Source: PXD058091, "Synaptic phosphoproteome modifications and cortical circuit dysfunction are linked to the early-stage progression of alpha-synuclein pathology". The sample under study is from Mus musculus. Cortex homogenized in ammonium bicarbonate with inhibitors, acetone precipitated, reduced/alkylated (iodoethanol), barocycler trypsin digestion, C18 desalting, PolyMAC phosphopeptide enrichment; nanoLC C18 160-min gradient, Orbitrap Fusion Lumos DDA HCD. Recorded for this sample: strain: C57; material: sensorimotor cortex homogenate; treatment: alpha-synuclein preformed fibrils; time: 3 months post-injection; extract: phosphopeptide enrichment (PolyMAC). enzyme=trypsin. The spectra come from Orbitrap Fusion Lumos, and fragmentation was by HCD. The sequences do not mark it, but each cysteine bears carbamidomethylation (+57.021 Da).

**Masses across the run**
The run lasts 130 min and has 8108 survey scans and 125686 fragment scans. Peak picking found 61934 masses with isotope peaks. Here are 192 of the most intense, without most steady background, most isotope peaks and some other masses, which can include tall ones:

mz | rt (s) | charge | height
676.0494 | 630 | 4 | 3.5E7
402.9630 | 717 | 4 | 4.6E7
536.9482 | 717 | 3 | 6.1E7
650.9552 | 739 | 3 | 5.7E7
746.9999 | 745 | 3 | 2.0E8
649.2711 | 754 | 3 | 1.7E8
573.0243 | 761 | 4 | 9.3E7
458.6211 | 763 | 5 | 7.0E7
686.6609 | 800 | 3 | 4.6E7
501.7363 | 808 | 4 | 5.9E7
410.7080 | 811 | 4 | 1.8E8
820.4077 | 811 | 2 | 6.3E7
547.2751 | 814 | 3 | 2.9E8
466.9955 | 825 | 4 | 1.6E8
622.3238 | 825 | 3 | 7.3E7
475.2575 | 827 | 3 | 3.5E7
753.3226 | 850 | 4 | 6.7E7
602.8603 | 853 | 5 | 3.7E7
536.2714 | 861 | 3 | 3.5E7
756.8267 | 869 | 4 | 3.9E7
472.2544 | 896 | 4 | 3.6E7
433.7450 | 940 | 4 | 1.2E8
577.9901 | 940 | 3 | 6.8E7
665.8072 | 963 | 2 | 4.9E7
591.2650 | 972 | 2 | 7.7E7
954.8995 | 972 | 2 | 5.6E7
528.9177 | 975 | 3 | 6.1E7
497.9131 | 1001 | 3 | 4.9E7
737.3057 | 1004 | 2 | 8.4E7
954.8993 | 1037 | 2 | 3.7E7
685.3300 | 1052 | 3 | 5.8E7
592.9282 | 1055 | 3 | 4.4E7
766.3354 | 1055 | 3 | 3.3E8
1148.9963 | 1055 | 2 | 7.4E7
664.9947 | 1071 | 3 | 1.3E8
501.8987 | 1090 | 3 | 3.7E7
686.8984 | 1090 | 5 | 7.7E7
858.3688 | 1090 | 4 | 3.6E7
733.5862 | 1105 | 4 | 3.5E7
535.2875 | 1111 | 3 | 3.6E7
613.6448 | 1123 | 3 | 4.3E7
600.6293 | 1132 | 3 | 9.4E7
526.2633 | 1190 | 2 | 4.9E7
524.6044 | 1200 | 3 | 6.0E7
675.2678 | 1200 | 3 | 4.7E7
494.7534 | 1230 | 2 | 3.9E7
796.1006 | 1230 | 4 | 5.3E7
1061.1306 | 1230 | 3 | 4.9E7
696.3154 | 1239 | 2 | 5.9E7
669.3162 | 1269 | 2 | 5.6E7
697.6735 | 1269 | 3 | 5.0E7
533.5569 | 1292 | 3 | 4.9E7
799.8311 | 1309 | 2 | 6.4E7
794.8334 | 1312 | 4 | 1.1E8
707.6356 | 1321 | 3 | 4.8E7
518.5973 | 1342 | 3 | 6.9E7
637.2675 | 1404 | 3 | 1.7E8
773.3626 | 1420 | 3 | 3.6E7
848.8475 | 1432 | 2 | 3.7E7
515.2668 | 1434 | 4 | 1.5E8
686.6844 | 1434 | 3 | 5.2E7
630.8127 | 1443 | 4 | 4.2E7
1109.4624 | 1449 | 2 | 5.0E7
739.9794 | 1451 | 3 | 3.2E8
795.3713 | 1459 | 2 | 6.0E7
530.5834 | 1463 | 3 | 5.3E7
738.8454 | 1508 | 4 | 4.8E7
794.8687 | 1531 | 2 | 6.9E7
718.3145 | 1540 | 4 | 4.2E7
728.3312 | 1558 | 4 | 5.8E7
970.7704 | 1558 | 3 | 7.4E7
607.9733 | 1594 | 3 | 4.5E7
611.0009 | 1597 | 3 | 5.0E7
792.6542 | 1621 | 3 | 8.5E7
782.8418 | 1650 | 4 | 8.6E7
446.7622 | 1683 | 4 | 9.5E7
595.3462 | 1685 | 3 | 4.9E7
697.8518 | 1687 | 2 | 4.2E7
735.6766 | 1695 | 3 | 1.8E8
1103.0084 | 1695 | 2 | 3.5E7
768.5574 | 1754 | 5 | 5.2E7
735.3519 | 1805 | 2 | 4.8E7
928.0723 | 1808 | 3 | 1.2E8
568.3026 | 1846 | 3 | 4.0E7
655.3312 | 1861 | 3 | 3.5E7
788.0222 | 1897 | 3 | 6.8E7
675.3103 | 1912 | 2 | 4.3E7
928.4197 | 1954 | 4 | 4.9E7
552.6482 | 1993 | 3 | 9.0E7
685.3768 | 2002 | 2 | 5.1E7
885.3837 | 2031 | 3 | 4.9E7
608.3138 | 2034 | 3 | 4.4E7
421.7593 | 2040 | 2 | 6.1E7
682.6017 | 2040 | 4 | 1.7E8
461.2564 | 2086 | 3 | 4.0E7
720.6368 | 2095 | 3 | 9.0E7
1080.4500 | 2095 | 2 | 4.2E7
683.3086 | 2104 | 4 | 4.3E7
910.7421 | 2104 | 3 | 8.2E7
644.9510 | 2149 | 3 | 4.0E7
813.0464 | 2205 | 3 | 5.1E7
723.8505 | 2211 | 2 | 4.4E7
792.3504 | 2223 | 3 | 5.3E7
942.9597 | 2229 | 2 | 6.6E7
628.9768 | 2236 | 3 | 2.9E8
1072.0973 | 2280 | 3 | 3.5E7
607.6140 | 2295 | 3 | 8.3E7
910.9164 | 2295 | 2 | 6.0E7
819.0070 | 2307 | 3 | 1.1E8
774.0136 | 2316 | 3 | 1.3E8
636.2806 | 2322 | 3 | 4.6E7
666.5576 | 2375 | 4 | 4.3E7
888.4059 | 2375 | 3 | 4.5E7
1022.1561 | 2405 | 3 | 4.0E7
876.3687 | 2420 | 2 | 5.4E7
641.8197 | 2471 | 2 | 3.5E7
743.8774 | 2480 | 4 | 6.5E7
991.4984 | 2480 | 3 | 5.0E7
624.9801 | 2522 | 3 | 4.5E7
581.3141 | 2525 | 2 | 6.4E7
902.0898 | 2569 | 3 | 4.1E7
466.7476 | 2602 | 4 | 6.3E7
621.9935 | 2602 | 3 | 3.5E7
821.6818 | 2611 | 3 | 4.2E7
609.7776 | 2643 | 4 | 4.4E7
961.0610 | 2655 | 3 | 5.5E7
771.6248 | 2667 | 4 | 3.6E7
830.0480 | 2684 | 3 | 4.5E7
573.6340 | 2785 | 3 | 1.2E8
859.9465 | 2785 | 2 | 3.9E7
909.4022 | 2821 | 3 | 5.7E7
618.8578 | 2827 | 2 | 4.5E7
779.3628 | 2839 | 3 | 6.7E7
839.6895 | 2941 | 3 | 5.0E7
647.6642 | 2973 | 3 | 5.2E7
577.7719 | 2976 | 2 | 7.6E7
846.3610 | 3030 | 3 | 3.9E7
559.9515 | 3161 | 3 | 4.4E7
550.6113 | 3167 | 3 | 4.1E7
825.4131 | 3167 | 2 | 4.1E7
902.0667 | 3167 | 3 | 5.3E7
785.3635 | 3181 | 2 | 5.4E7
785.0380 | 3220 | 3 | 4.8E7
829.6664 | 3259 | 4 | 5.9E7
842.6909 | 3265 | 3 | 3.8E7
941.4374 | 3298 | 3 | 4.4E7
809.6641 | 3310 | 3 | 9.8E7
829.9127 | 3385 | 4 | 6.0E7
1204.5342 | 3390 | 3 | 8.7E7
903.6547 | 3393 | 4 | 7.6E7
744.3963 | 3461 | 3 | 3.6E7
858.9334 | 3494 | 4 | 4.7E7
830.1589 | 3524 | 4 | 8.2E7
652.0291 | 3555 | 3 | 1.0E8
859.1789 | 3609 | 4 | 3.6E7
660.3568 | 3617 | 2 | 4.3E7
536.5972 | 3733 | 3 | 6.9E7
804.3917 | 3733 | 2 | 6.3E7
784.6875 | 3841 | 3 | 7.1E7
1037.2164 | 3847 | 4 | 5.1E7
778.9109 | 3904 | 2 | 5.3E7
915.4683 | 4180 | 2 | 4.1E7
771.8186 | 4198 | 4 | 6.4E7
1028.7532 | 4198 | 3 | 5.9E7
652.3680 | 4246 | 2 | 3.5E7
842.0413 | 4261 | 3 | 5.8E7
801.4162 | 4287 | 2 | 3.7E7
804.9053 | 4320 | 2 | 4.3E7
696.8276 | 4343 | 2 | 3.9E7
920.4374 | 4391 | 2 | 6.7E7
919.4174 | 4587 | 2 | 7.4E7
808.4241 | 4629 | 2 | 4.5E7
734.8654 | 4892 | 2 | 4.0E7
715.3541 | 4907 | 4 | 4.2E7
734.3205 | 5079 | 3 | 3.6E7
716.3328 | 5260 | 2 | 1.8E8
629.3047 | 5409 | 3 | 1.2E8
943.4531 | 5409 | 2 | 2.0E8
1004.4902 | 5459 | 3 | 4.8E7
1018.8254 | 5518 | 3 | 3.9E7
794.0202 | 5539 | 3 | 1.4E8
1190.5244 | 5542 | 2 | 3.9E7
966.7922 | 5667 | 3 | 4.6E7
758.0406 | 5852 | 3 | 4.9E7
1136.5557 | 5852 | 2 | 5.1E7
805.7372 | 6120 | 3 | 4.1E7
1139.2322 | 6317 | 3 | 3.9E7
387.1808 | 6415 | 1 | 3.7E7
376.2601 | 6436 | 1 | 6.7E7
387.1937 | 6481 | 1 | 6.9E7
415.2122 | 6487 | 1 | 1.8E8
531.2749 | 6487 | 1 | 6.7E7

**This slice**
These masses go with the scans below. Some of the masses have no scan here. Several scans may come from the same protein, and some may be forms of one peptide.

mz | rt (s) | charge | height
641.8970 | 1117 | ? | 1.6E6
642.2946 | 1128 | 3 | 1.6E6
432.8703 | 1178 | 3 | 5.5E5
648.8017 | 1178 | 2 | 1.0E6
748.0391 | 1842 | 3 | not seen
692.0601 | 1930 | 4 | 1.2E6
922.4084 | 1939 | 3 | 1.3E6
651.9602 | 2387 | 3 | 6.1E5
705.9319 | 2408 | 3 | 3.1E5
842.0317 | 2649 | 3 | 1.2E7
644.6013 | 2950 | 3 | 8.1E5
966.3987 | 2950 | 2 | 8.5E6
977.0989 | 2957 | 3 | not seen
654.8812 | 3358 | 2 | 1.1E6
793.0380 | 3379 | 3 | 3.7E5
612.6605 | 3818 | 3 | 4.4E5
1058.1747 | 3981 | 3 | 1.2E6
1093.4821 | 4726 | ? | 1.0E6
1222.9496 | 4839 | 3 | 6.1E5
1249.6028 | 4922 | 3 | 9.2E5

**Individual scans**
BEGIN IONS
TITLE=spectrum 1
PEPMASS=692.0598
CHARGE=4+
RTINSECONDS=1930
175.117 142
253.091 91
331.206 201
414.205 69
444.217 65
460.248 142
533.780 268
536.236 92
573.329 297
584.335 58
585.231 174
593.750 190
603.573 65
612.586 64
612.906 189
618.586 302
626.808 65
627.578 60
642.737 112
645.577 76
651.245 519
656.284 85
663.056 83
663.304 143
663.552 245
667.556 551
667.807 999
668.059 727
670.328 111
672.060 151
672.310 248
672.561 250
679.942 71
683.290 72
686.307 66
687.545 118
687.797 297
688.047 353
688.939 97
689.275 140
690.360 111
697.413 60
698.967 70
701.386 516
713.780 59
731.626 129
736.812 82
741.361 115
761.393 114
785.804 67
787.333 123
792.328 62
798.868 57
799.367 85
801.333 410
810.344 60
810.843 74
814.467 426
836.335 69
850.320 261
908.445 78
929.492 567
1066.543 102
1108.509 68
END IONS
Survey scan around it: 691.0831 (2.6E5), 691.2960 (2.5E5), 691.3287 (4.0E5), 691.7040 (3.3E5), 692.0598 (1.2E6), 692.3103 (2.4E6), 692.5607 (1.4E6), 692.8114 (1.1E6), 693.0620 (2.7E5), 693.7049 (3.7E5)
Ions assigned: y1 +R 175.117; y3 +GV 331.206; y4 +E 460.248; y5 +I 573.329; y6 +Q 701.386; y7 +I 814.467; y8 +D 929.492; y9 +H 1066.543; y9²⁺ 533.780; y11²⁺ +GE 626.808; y12²⁺ +S 670.328; y14²⁺ +AA 741.361; y15²⁺ +D 798.868; b4 444.217; b10²⁺ 585.231; b11²⁺ +D 642.737; b13²⁺ +AA 713.780; b15²⁺ +SG 785.804; b16²⁺ +E 850.320; b17³⁺ +H 612.906; b18³⁺ +D 651.245; b19³⁺ +I 688.939; b20³⁺ +Q 731.626; b8-H3PO4²⁺ 414.205; b10-H3PO4²⁺ 536.236; b11-H3PO4²⁺ 593.750; b15-H3PO4²⁺ 736.812; b16-H3PO4²⁺ 801.333; parent-H3PO4⁴⁺ 667.556; parent-H2O⁴⁺ 687.545; parent-NH3⁴⁺ 687.797; internal HD 253.091; parent-H3PO4⁴⁺+i 667.807; parent-H3PO4⁴⁺+2i 668.059; parent-NH3⁴⁺+i 688.047; b19³⁺+i 689.275; y15²⁺+i 799.367
Suggested sequence: RTGESARS(+79.97)EDDAASGEHDIQIEGVR
Confidence: 50%
Also possible: RTGES(+79.97)ARSEDDAASGEHDIQIEGVR 45%
These differ only in where the modification sits.
From: Synaptic vesicle 2-related protein (Svop, Q8BFT9)

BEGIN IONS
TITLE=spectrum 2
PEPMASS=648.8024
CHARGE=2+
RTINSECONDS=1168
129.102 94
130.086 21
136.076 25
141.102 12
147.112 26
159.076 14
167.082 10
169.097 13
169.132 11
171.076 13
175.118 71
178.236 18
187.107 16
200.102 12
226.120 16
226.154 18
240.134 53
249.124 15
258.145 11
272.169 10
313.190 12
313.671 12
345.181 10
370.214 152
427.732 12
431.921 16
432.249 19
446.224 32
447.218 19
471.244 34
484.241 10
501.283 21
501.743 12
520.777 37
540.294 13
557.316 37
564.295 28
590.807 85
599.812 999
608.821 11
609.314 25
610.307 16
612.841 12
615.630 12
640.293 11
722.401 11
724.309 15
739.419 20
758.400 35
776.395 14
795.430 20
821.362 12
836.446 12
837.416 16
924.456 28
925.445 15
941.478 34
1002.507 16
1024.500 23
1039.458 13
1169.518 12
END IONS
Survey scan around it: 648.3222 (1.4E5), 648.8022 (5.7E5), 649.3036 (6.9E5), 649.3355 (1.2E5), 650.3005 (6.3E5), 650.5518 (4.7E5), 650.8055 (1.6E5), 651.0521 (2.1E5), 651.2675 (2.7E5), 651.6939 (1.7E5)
Ions assigned: y1 +R 175.118; y4 +PRE 557.316; y5 +S(+79.97) 724.309; y8 +SDL 1039.458; b2 +AS 159.076; b3 +V 258.145; b4 +S 345.181; y4-NH3 540.294; y5-H3PO4²⁺ 313.671; y6-H3PO4 739.419; y6-H3PO4²⁺ 370.214; y7-H3PO4²⁺ 427.732; y8-H3PO4 941.478; y8-H3PO4²⁺ 471.244; y9-H3PO4²⁺ 520.777; y10-H3PO4²⁺ 564.295; b3-H2O 240.134; b10-H3PO4 1024.500; parent-H3PO4²⁺ 599.812; parent-NH3²⁺ 640.293; internal SV-H2O 169.097; internal SV 187.107
Suggested sequence: ASVSDLS(+79.97)PRER
Confidence: 99%
From: Thyroid hormone receptor-associated protein 3 (Thrap3, Q569Z6)

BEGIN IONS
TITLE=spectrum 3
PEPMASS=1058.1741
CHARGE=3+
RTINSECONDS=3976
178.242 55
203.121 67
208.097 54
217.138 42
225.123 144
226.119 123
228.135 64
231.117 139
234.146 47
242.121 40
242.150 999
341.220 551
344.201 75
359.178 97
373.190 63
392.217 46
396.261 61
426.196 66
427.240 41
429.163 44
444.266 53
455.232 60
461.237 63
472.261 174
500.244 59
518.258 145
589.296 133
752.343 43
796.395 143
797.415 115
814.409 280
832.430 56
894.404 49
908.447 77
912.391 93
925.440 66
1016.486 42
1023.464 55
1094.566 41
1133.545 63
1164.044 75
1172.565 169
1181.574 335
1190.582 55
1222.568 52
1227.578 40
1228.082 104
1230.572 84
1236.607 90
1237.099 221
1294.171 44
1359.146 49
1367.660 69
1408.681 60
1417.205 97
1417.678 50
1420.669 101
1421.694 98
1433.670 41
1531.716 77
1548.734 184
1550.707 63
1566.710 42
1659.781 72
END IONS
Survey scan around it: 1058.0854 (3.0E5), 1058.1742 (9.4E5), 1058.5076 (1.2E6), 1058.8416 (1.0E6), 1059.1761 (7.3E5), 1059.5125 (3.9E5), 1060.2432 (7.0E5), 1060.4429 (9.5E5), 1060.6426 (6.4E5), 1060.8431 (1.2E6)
Ions assigned: y2 +SK 234.146; y4 +SA 392.217; y9 912.391; y19²⁺ 1016.486; y23²⁺ 1230.572; b2 +LQ 242.150; b3 +V 341.220; b4 +M 472.261; y5-H3PO4 461.237; y6-H3PO4 518.258; y7-H3PO4 589.296; y8-H3PO4²⁺ 359.178; y9-H3PO4 814.409; y23-H3PO4²⁺ 1181.574; y26-H3PO4²⁺ 1367.660; y27-H3PO4²⁺ 1417.205; b2-NH3 225.123; b4-NH3 455.232; a4 444.266; internal VM-CO 203.121; internal QP 226.119; internal QV 228.135; internal VM 231.117; internal VMI 344.201; internal MIQ 373.190; internal PSED 429.163
Suggested sequence: LQVMIQPSEDIVRPENGPEQPQAGS(+79.97)SASK
Confidence: 80%
Also possible: LQVMIQPSEDIVRPENGPEQPQAGSS(+79.97)ASK 5%
These differ only in where the modification sits.
From: Sodium- and chloride-dependent GABA transporter 1 (Slc6a1, P31648)

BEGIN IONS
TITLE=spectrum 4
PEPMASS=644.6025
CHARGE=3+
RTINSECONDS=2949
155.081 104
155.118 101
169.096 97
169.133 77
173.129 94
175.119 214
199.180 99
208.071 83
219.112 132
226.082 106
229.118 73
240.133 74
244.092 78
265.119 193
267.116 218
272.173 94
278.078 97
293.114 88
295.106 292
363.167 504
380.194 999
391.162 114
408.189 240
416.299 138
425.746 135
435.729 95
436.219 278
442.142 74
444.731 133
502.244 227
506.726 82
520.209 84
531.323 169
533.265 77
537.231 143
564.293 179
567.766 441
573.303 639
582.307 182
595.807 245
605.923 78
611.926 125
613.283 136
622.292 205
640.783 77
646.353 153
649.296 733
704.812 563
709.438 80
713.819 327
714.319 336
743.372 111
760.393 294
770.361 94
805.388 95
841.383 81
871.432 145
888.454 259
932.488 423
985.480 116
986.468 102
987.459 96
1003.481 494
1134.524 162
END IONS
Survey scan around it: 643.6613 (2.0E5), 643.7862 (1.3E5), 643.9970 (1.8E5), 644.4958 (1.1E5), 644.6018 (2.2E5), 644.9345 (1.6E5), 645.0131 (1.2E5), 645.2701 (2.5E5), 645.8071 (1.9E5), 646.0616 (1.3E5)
Ions assigned: y3 +RLK 416.299; y4 +D 531.323; y5 +D 646.353; y6 +N 760.393; y7 +Q 888.454; y7²⁺ 444.731; y8 +D 1003.481; y8²⁺ 502.244; y9 +M 1134.524; y9²⁺ 567.766; y10²⁺ +Y 649.296; y11²⁺ +E 713.819; y12²⁺ +L 770.361; b2 +(-17.03)-QN 226.082; y6-NH3 743.372; y7-NH3 871.432; y7-H2O²⁺ 435.729; y7-NH3²⁺ 436.219; y8-H2O 985.480; y10-NH3²⁺ 640.783; y11-H2O²⁺ 704.812; b2-H2O 208.071; b3-H3PO4 295.106; b4-H3PO4 408.189; b5-H3PO4 537.231; internal DQ 244.092; internal EY-CO 265.119; internal EY 293.114; y11²⁺+i 714.319
Suggested sequence: (-17.03)-QNS(+79.97)LEYMDQNDDRLK
Confidence: 99%
From: Hepatic and glial cell adhesion molecule (Hepacam, Q640R3)

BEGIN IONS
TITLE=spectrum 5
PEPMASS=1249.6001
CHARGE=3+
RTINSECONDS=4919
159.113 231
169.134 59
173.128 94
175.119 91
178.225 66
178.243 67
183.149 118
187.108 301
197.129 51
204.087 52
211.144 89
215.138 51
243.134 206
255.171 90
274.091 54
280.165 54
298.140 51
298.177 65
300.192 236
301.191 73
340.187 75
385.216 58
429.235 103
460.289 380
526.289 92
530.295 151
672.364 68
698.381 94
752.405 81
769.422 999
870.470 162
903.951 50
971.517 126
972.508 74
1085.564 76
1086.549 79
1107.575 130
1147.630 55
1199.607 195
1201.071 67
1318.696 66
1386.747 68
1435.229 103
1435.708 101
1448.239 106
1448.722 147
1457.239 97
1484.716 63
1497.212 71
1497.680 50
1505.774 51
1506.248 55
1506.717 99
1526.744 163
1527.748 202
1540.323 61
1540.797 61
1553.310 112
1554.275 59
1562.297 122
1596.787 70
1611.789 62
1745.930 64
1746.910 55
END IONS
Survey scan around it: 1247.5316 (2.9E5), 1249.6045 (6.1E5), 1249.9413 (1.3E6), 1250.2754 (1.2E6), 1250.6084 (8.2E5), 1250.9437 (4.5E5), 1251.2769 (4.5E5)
Ions assigned: y1 +R 175.119; y4 +ALT 460.289; y6 +PD 672.364; y7 +P 769.422; y7²⁺ 385.216; y8 +T 870.470; y9 +T 971.517; y10 +N 1085.564; y11 +N 1199.607; y14 +PTE 1526.744; b2 +SV 187.108; b3 +I 300.192; b4 +E 429.235; b5 +P 526.289; y27-NH3²⁺ 1497.680; b22-H2O²⁺ 1201.071; a2 159.113; internal PV-CO 169.134; internal PL-CO 183.149; internal PV 197.129; internal PL 211.144; internal LT 215.138; internal IE 243.134; internal PVT-H2O 280.165; internal PVT 298.177; internal IEP 340.187; y14+i 1527.748
Suggested sequence: SVIEPLPVTPTRDVATS(+79.97)PIS(+79.97)PTENNTTPPDALTR
Confidence: 40%
Also possible: SVIEPLPVT(+79.97)PTRDVATSPIS(+79.97)PTENNTTPPDALTR 20%; SVIEPLPVT(+79.97)PTRDVATS(+79.97)PISPTENNTTPPDALTR 10%; SVIEPLPVTPTRDVAT(+79.97)SPIS(+79.97)PTENNTTPPDALTR 5%; another sequence or form 25%
These differ only in where the modification sits.
From: non-specific serine/threonine protein kinase (Pak1, G5E884), if the peptide is right

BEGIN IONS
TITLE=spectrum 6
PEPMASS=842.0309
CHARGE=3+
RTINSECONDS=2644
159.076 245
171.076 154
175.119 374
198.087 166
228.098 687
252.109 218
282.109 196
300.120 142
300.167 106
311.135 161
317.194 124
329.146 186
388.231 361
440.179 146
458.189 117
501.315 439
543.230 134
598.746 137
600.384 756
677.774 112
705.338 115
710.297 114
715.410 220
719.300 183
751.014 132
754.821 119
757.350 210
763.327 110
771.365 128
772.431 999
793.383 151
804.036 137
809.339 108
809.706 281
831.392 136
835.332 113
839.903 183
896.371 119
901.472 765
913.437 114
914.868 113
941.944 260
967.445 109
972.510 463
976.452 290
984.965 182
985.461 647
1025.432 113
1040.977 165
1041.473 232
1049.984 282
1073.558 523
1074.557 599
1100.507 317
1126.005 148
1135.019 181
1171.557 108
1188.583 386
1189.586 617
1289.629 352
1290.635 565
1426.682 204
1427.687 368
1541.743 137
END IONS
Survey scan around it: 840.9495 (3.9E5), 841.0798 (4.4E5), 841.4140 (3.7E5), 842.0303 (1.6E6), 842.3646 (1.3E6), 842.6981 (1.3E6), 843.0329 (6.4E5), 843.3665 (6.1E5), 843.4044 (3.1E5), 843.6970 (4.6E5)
Ions assigned: y1 +R 175.119; y3 +AA 317.194; y4 +A 388.231; y5 +L 501.315; y6 +V 600.384; y7 +D 715.410; y8 +G 772.431; y9 +E 901.472; y10 +A 972.510; y11 +T 1073.558; y12 +D 1188.583; y13 +T 1289.629; y14 +H 1426.682; y19²⁺ 984.965; b2 +SA 159.076; y3-NH3 300.167; y12-NH3 1171.557; y14-NH3²⁺ 705.338; y19-NH3²⁺ 976.452; y20-NH3²⁺ 1040.977; b3-H3PO4 228.098; b4-H3PO4 329.146; b5-H3PO4 458.189; internal HN 252.109; y20-NH3²⁺+i 1041.473; y11+i 1074.557
Suggested sequence: SAS(+79.97)TESGFHNHTDTAEGDVLAAAR
Confidence: 75%
Also possible: SAST(+79.97)ESGFHNHTDTAEGDVLAAAR 15%
These differ only in where the modification sits.
From: Amyloid-beta A4 precursor protein-binding family A member 1 (Apba1, B2RUJ5)

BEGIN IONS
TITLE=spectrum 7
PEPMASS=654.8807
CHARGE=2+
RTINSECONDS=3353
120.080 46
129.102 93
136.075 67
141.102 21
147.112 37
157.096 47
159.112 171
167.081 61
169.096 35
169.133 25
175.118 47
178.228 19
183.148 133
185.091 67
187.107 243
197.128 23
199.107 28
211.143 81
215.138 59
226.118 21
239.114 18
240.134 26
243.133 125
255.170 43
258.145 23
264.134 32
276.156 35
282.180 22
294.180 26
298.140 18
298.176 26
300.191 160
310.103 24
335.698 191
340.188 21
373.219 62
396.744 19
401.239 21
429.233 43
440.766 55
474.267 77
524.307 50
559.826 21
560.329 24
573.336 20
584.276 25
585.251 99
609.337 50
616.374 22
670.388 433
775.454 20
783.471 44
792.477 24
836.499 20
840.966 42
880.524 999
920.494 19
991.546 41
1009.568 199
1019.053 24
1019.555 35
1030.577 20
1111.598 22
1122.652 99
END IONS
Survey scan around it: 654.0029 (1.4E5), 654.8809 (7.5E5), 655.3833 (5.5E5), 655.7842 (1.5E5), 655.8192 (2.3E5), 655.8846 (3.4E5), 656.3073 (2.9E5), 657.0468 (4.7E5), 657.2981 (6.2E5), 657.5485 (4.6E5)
Ions assigned: y1 +R 175.118; y3 +PT 373.219; y4 +T 474.267; y5 +V 573.336; y6 +P 670.388; y6²⁺ 335.698; y7 +L 783.471; y8 +P 880.524; y8²⁺ 440.766; y9 +E 1009.568; y10 +I 1122.652; b2 +SV 187.107; b3 +I 300.191; b4 +E 429.233; b2-H2O 169.096; b3-H2O 282.180; a2 159.112; a4 401.239; internal PV-CO 169.133; internal PL-CO 183.148; internal PV 197.128; internal TP 199.107; internal PL 211.143; internal IE-CO 215.138; internal IE 243.133; internal PVT 298.176; internal IEP 340.188
Suggested sequence: SVIEPLPVTPTR
Confidence: 99%
From: non-specific serine/threonine protein kinase (Pak1, G5E884)

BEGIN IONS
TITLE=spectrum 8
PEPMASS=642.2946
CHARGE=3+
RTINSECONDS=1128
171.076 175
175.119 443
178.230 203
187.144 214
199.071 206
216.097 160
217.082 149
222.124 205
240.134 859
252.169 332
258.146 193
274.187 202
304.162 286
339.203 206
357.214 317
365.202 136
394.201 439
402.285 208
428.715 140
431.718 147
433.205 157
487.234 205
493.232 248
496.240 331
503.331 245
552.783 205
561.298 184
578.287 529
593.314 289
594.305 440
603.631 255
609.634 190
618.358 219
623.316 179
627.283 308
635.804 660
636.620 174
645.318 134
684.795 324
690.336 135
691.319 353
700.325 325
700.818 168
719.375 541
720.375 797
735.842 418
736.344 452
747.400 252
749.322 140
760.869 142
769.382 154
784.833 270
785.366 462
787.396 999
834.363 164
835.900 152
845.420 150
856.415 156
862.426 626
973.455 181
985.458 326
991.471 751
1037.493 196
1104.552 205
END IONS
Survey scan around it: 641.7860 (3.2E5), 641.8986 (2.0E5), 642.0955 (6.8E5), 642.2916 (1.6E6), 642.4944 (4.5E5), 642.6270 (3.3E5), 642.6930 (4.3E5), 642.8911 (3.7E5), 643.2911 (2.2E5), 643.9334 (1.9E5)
Ions assigned: y1 +R 175.119; y2 +E 304.162; y3 +E 433.205; y4 +K 561.298; y5 +E 690.336; y6 +P 787.396; y6²⁺ 394.201; y10²⁺ 627.283; y11²⁺ +N(+0.98) 684.795; y13²⁺ +AE 784.833; y14²⁺ +V 834.363; b2 +EK 258.146; b3 +V 357.214; y6-H2O 769.382; y7-H3PO4 856.415; y7-H3PO4²⁺ 428.715; y8-H3PO4 985.458; y8-H3PO4²⁺ 493.232; y10-H3PO4²⁺ 578.287; y11-H3PO4²⁺ 635.804; y12-H3PO4²⁺ 700.325; y13-H3PO4²⁺ 735.842; y14-H3PO4²⁺ 785.366; b2-H2O 240.134; b3-H2O 339.203; parent-H3PO4³⁺ 609.634; parent-NH3³⁺ 636.620; y13-H3PO4²⁺+i 736.344
Suggested sequence: EKVAEN(+0.98)GLES(+79.97)PEKEER
Confidence: 90%
From: Serine/threonine-protein kinase LMTK3 (Lmtk3, Q5XJV6)

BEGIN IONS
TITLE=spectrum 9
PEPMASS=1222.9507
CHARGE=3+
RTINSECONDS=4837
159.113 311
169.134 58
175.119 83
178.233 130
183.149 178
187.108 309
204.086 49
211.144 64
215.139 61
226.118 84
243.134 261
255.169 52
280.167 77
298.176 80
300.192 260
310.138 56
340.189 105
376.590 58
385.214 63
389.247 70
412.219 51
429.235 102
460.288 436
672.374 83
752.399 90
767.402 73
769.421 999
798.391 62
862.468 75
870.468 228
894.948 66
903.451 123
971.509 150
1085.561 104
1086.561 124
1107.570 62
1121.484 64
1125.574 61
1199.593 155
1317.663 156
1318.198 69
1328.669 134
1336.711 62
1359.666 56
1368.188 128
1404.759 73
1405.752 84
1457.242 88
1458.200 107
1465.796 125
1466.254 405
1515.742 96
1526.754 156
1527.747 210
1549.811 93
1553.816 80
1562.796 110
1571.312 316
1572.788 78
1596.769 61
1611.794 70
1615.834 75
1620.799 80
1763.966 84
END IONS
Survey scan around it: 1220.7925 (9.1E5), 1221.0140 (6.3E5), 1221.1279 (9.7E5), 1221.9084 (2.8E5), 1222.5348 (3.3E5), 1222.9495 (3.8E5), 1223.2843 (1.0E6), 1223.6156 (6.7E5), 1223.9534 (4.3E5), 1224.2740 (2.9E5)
Against scan 7, this peptide measures about 2358.08 Da heavier. The peaks in common include scan 7's b2, b3, b4 and y1.
Ions assigned: y1 +R 175.119; y3 +LT 389.247; y4 +A 460.288; y6 +PD 672.374; y7 +P 769.421; y7²⁺ 385.214; y8 +T 870.468; y9 +T 971.509; y10 +N 1085.561; y11 +N 1199.593; y14 +PTE 1526.754; b2 +SV 187.108; b3 +I 300.192; b4 +E 429.235; b17 1763.966; y7-NH3 752.399; y15-H3PO4²⁺ 798.391; y17-H3PO4²⁺ 903.451; a2 159.113; internal PL-CO 183.149; internal PL 211.144; internal LT 215.139; internal IE 243.134; internal PVT-H2O 280.167; internal PVT 298.176; internal PPD 310.138; internal IEP 340.189; y10+i 1086.561; y14+i 1527.747
Suggested sequence: SVIEPLPVTPTRDVATSPIS(+79.97)PTENNTTPPDALTR
Confidence: 95%
From: non-specific serine/threonine protein kinase (Pak1, G5E884)

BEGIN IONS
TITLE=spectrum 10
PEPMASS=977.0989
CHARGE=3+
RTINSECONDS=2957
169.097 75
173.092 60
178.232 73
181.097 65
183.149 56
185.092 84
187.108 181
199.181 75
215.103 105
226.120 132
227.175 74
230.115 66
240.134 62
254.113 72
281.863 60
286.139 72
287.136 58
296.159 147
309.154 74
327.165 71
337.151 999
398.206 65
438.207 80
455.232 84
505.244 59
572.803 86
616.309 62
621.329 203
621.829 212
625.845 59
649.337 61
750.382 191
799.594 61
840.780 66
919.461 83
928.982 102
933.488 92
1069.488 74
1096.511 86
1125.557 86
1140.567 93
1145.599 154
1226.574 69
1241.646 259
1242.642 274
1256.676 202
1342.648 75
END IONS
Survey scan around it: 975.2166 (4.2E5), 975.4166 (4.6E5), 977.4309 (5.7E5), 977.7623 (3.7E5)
Ions assigned: y10²⁺ 572.803; y11 +P 1241.646; y11²⁺ 621.329; b2 +DV 215.103; b3 +A 286.139; a2 187.108; y11²⁺+i 621.829; y11+i 1242.642
Suggested sequence: DVATS(+79.97)PIS(+79.97)PTENNTTPPDALTRNTEK
Confidence: 20%
Also possible: DVATS(+79.97)PISPTENNTT(+79.97)PPDALTRNTEK 10%; DVATSPIS(+79.97)PTENNTT(+79.97)PPDALTRNTEK 5%; another sequence or form 65%
These differ only in where the modification sits.
From: non-specific serine/threonine protein kinase (Pak1, G5E884), if the peptide is right

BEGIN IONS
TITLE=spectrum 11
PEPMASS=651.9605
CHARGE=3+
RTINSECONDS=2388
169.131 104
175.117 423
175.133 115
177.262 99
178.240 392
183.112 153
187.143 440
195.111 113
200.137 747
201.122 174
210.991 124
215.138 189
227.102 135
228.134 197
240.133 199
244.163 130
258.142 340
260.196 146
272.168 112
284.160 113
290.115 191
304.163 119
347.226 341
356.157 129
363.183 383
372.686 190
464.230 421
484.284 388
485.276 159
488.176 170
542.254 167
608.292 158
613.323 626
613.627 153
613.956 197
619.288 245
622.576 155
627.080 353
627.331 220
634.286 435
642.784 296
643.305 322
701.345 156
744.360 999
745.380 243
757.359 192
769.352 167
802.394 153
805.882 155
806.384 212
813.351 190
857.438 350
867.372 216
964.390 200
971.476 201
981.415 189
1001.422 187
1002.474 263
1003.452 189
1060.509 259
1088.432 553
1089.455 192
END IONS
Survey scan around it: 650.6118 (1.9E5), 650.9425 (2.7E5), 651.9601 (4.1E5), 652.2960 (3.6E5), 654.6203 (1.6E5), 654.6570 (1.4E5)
Ions assigned: y2 +LK 260.196; y3 +S 347.226; y4 +H 484.284; y5 +E 613.323; y6 +M 744.360; y6²⁺ 372.686; y7 +L 857.438; y8 +N 971.476; y10²⁺ +DE 608.292; b2 +NL 228.134; b4 +KE 485.276; y9-NH3²⁺ 542.254; y11-H3PO4²⁺ 642.784; a2 200.137; parent-H3PO4³⁺ 619.288
Suggested sequence: NLKESS(+79.97)DENLMEHSLK
Confidence: 60%
Also possible: NLKES(+79.97)SDENLMEHSLK 35%
These differ only in where the modification sits.
From: Bone morphogenetic protein receptor type-2 (Bmpr2, O35607)

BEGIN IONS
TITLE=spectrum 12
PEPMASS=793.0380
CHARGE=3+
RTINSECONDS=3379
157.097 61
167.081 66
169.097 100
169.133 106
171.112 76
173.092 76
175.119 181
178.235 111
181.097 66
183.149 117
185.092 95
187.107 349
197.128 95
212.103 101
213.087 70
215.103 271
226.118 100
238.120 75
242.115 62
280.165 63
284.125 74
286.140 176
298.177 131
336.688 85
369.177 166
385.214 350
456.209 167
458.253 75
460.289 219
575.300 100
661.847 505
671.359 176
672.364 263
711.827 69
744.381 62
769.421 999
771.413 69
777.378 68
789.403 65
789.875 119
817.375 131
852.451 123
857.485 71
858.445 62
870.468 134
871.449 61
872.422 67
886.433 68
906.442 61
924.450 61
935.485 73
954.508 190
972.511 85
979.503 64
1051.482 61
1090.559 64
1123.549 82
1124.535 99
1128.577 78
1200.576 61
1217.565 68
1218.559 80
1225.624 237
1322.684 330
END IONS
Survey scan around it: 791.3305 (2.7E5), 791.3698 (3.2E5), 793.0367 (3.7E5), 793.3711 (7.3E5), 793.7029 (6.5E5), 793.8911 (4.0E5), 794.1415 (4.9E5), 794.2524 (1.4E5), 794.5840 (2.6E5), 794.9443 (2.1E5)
Ions assigned: y1 +R 175.119; y4 +ALT 460.289; y6 +PD 672.364; y6²⁺ 336.688; y7 +P 769.421; y7²⁺ 385.214; y8 +T 870.468; b2 +DV 215.103; b3 +A 286.140; y8-H2O 852.451; b4-H2O 369.177; b5-H2O 456.209; a2 187.107; internal SP-CO 157.097; internal SP-H2O 167.081; internal VA 171.112; internal AT 173.092; internal SP 185.092; internal PD 213.087; internal SPI-H2O 280.165; internal PDA 284.125; internal SPI 298.177
Suggested sequence: DVATSPIS(+79.97)PTENNTTPPDALTR
Confidence: 35%
Also possible: DVATSPISPTENNT(+79.97)TPPDALTR 25%; DVATS(+79.97)PISPTENNTTPPDALTR 15%; DVATSPISPT(+79.97)ENNTTPPDALTR 5%; another sequence or form 20%
These differ only in where the modification sits.
From: non-specific serine/threonine protein kinase (Pak1, G5E884), if the peptide is right

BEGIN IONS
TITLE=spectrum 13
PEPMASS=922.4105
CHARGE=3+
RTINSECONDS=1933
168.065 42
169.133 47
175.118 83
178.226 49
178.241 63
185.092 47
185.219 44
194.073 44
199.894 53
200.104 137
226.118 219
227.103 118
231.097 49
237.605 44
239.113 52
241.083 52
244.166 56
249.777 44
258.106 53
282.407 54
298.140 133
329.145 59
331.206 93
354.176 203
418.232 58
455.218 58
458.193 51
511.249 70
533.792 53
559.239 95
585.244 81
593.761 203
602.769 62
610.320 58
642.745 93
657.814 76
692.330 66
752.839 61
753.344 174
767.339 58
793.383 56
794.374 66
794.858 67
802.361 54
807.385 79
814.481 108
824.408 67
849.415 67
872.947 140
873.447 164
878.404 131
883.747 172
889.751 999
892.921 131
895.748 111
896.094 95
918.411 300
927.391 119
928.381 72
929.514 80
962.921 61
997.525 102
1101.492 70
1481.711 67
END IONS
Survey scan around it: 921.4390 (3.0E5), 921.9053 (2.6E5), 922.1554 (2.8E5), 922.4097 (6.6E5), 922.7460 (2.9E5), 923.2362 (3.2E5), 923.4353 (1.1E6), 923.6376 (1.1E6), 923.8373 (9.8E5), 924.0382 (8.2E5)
Ions assigned: y1 +R 175.118; y3 +GV 331.206; y7 814.481; y8 +D 929.514; y9²⁺ +H 533.792; y14 1481.711; b10²⁺ 585.244; b11²⁺ +D 642.745; b11-H3PO4²⁺ 593.761; b18-H3PO4²⁺ 927.391; parent-H3PO4³⁺ 889.751; internal DAA 258.106
Suggested sequence: RTGES(+79.97)ARSEDDAASGEHDIQIEGVR
Confidence: 35%
Also possible: RTGESARS(+79.97)EDDAASGEHDIQIEGVR 30%; RT(+79.97)GESARSEDDAASGEHDIQIEGVR 25%
These differ only in where the modification sits.
From: Synaptic vesicle 2-related protein (Svop, Q8BFT9)

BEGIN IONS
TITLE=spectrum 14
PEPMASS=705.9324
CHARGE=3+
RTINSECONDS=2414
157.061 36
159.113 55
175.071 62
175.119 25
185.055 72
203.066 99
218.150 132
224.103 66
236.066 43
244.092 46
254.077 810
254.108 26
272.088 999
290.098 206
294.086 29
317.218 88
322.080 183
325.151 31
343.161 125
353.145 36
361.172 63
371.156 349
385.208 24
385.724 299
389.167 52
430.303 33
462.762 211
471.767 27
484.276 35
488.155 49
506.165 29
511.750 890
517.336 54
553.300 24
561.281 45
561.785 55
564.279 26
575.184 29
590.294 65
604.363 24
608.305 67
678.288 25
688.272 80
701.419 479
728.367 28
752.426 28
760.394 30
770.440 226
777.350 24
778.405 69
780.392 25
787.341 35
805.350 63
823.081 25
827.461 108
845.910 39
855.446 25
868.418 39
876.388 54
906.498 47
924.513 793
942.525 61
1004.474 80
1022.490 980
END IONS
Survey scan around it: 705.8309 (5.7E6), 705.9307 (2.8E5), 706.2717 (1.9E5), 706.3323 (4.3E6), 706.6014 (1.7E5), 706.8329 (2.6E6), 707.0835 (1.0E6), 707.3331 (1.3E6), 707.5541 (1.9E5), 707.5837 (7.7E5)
Ions assigned: y1 +R 175.119
Suggested sequence: GLVAAYS(+79.97)GESDS(+79.97)EEEQER
Confidence: 30%
Also possible: GLVAAYSGES(+79.97)DS(+79.97)EEEQER 15%; GLVAAYS(+79.97)GES(+79.97)DSEEEQER 10%; another sequence or form 45%
These differ only in where the modification sits.
From: RNA-binding protein 10 (Rbm10, Q99KG3), if the peptide is right

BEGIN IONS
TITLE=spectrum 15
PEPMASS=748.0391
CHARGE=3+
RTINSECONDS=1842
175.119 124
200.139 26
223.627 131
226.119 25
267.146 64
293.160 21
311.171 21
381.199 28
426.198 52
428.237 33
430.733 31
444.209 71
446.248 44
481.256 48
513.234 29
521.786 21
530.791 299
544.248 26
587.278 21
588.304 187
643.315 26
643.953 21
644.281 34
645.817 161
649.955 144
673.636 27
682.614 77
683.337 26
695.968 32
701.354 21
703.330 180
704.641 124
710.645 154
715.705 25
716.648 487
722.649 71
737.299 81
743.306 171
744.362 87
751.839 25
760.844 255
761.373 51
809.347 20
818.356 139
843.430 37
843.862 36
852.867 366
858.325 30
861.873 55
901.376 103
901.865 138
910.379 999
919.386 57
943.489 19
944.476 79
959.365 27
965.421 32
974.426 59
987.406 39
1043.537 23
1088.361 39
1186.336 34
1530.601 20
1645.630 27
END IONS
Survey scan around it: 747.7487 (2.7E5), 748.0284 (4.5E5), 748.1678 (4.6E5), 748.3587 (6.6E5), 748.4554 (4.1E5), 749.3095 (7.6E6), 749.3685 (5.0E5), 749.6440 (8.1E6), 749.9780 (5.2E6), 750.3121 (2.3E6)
Ions assigned: y1 +R 175.119; b7²⁺ 381.199; b9²⁺ +SL 481.256; b10²⁺ +V 530.791; y6-NH3 683.337; b7-NH3 744.362; b9-H2O 943.489; b9-NH3 944.476; b10-NH3 1043.537; b10-H2O²⁺ 521.786; a2 200.139
Suggested sequence: NLPLDHASLVKS(+79.97)WPEEVAR picked at isotope +1
Confidence: 30%
Also possible: another sequence or form 70%
From: Histone-lysine N-methyltransferase SETD1A (Setd1a, E9PYH6), if the peptide is right

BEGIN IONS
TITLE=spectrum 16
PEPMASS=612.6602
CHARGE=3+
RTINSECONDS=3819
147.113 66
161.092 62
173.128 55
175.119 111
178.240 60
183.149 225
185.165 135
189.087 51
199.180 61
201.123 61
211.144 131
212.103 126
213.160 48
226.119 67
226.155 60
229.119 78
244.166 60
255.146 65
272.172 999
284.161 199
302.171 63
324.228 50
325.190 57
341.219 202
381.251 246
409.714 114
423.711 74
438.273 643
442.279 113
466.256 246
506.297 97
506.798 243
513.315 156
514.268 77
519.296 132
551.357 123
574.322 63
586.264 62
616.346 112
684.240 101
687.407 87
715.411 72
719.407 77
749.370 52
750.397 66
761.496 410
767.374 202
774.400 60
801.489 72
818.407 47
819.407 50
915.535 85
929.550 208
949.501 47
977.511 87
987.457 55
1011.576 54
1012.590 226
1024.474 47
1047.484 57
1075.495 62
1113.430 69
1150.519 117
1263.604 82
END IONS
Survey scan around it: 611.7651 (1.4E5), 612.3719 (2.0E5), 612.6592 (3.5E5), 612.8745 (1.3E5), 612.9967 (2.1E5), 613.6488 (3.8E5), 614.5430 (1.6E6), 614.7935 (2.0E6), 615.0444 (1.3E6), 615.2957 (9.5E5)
Ions assigned: y1 +K 147.113; y2 +P 244.166; y3 +P 341.219; y4 +P 438.273; y5 +L 551.357; y7 +PL 761.496; y7²⁺ 381.251; b2 +LD 229.119; b4 +ER 514.268; b9 1075.495; y2-H2O 226.155; b7-H3PO4 767.374; b9-H3PO4 977.511; a2 201.123; a9 1047.484; internal IPL 324.228
Suggested sequence: LDERPSS(+79.97)PIPLLPPPK
Confidence: 80%
Also possible: LDERPS(+79.97)SPIPLLPPPK 15%
These differ only in where the modification sits.
From: Histone-lysine N-methyltransferase SETD1A (Setd1a, E9PYH6)

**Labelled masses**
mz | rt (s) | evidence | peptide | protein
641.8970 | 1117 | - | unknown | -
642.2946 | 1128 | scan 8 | EKVAEN(+0.98)GLES(+79.97)PEKEER | Lmtk3
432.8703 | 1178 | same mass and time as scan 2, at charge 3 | ASVSDLS(+79.97)PRER | Thrap3
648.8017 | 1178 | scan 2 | ASVSDLS(+79.97)PRER | Thrap3
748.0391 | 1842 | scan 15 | NLPLDHASLVKS(+79.97)WPEEVAR picked at isotope +1 (only a guess) | Setd1a, if the peptide is right
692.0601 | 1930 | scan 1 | RTGESARS(+79.97)EDDAASGEHDIQIEGVR (site uncertain) | Svop
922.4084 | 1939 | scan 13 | RTGES(+79.97)ARSEDDAASGEHDIQIEGVR (site uncertain) | Svop
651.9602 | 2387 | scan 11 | NLKESS(+79.97)DENLMEHSLK (site uncertain) | Bmpr2
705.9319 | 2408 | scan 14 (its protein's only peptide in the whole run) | GLVAAYS(+79.97)GESDS(+79.97)EEEQER (only a guess) | Rbm10, if the peptide is right (rests on one peptide)
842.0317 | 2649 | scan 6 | SAS(+79.97)TESGFHNHTDTAEGDVLAAAR (site uncertain) | Apba1
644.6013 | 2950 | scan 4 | (-17.03)-QNS(+79.97)LEYMDQNDDRLK | Hepacam
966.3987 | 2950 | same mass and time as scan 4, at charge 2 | (-17.03)-QNS(+79.97)LEYMDQNDDRLK | Hepacam
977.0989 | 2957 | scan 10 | DVATS(+79.97)PIS(+79.97)PTENNTTPPDALTRNTEK (only a guess) | Pak1, if the peptide is right
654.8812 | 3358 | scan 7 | SVIEPLPVTPTR | Pak1
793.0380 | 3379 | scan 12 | DVATSPIS(+79.97)PTENNTTPPDALTR (only a guess) | Pak1, if the peptide is right
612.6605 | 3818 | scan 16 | LDERPSS(+79.97)PIPLLPPPK (site uncertain) | Setd1a
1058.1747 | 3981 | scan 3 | LQVMIQPSEDIVRPENGPEQPQAGS(+79.97)SASK (site uncertain) | Slc6a1
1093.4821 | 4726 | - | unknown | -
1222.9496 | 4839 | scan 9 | SVIEPLPVTPTRDVATSPIS(+79.97)PTENNTTPPDALTR | Pak1
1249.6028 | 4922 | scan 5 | SVIEPLPVTPTRDVATS(+79.97)PIS(+79.97)PTENNTTPPDALTR (only a guess) | Pak1, if the peptide is right

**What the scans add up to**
- Scans 7 and 9: 2 peptides of non-specific serine/threonine protein kinase (Pak1, G5E884). These scans cover residues 203-236 of its 544 residues. Scans 5, 10 and 12 may belong here too.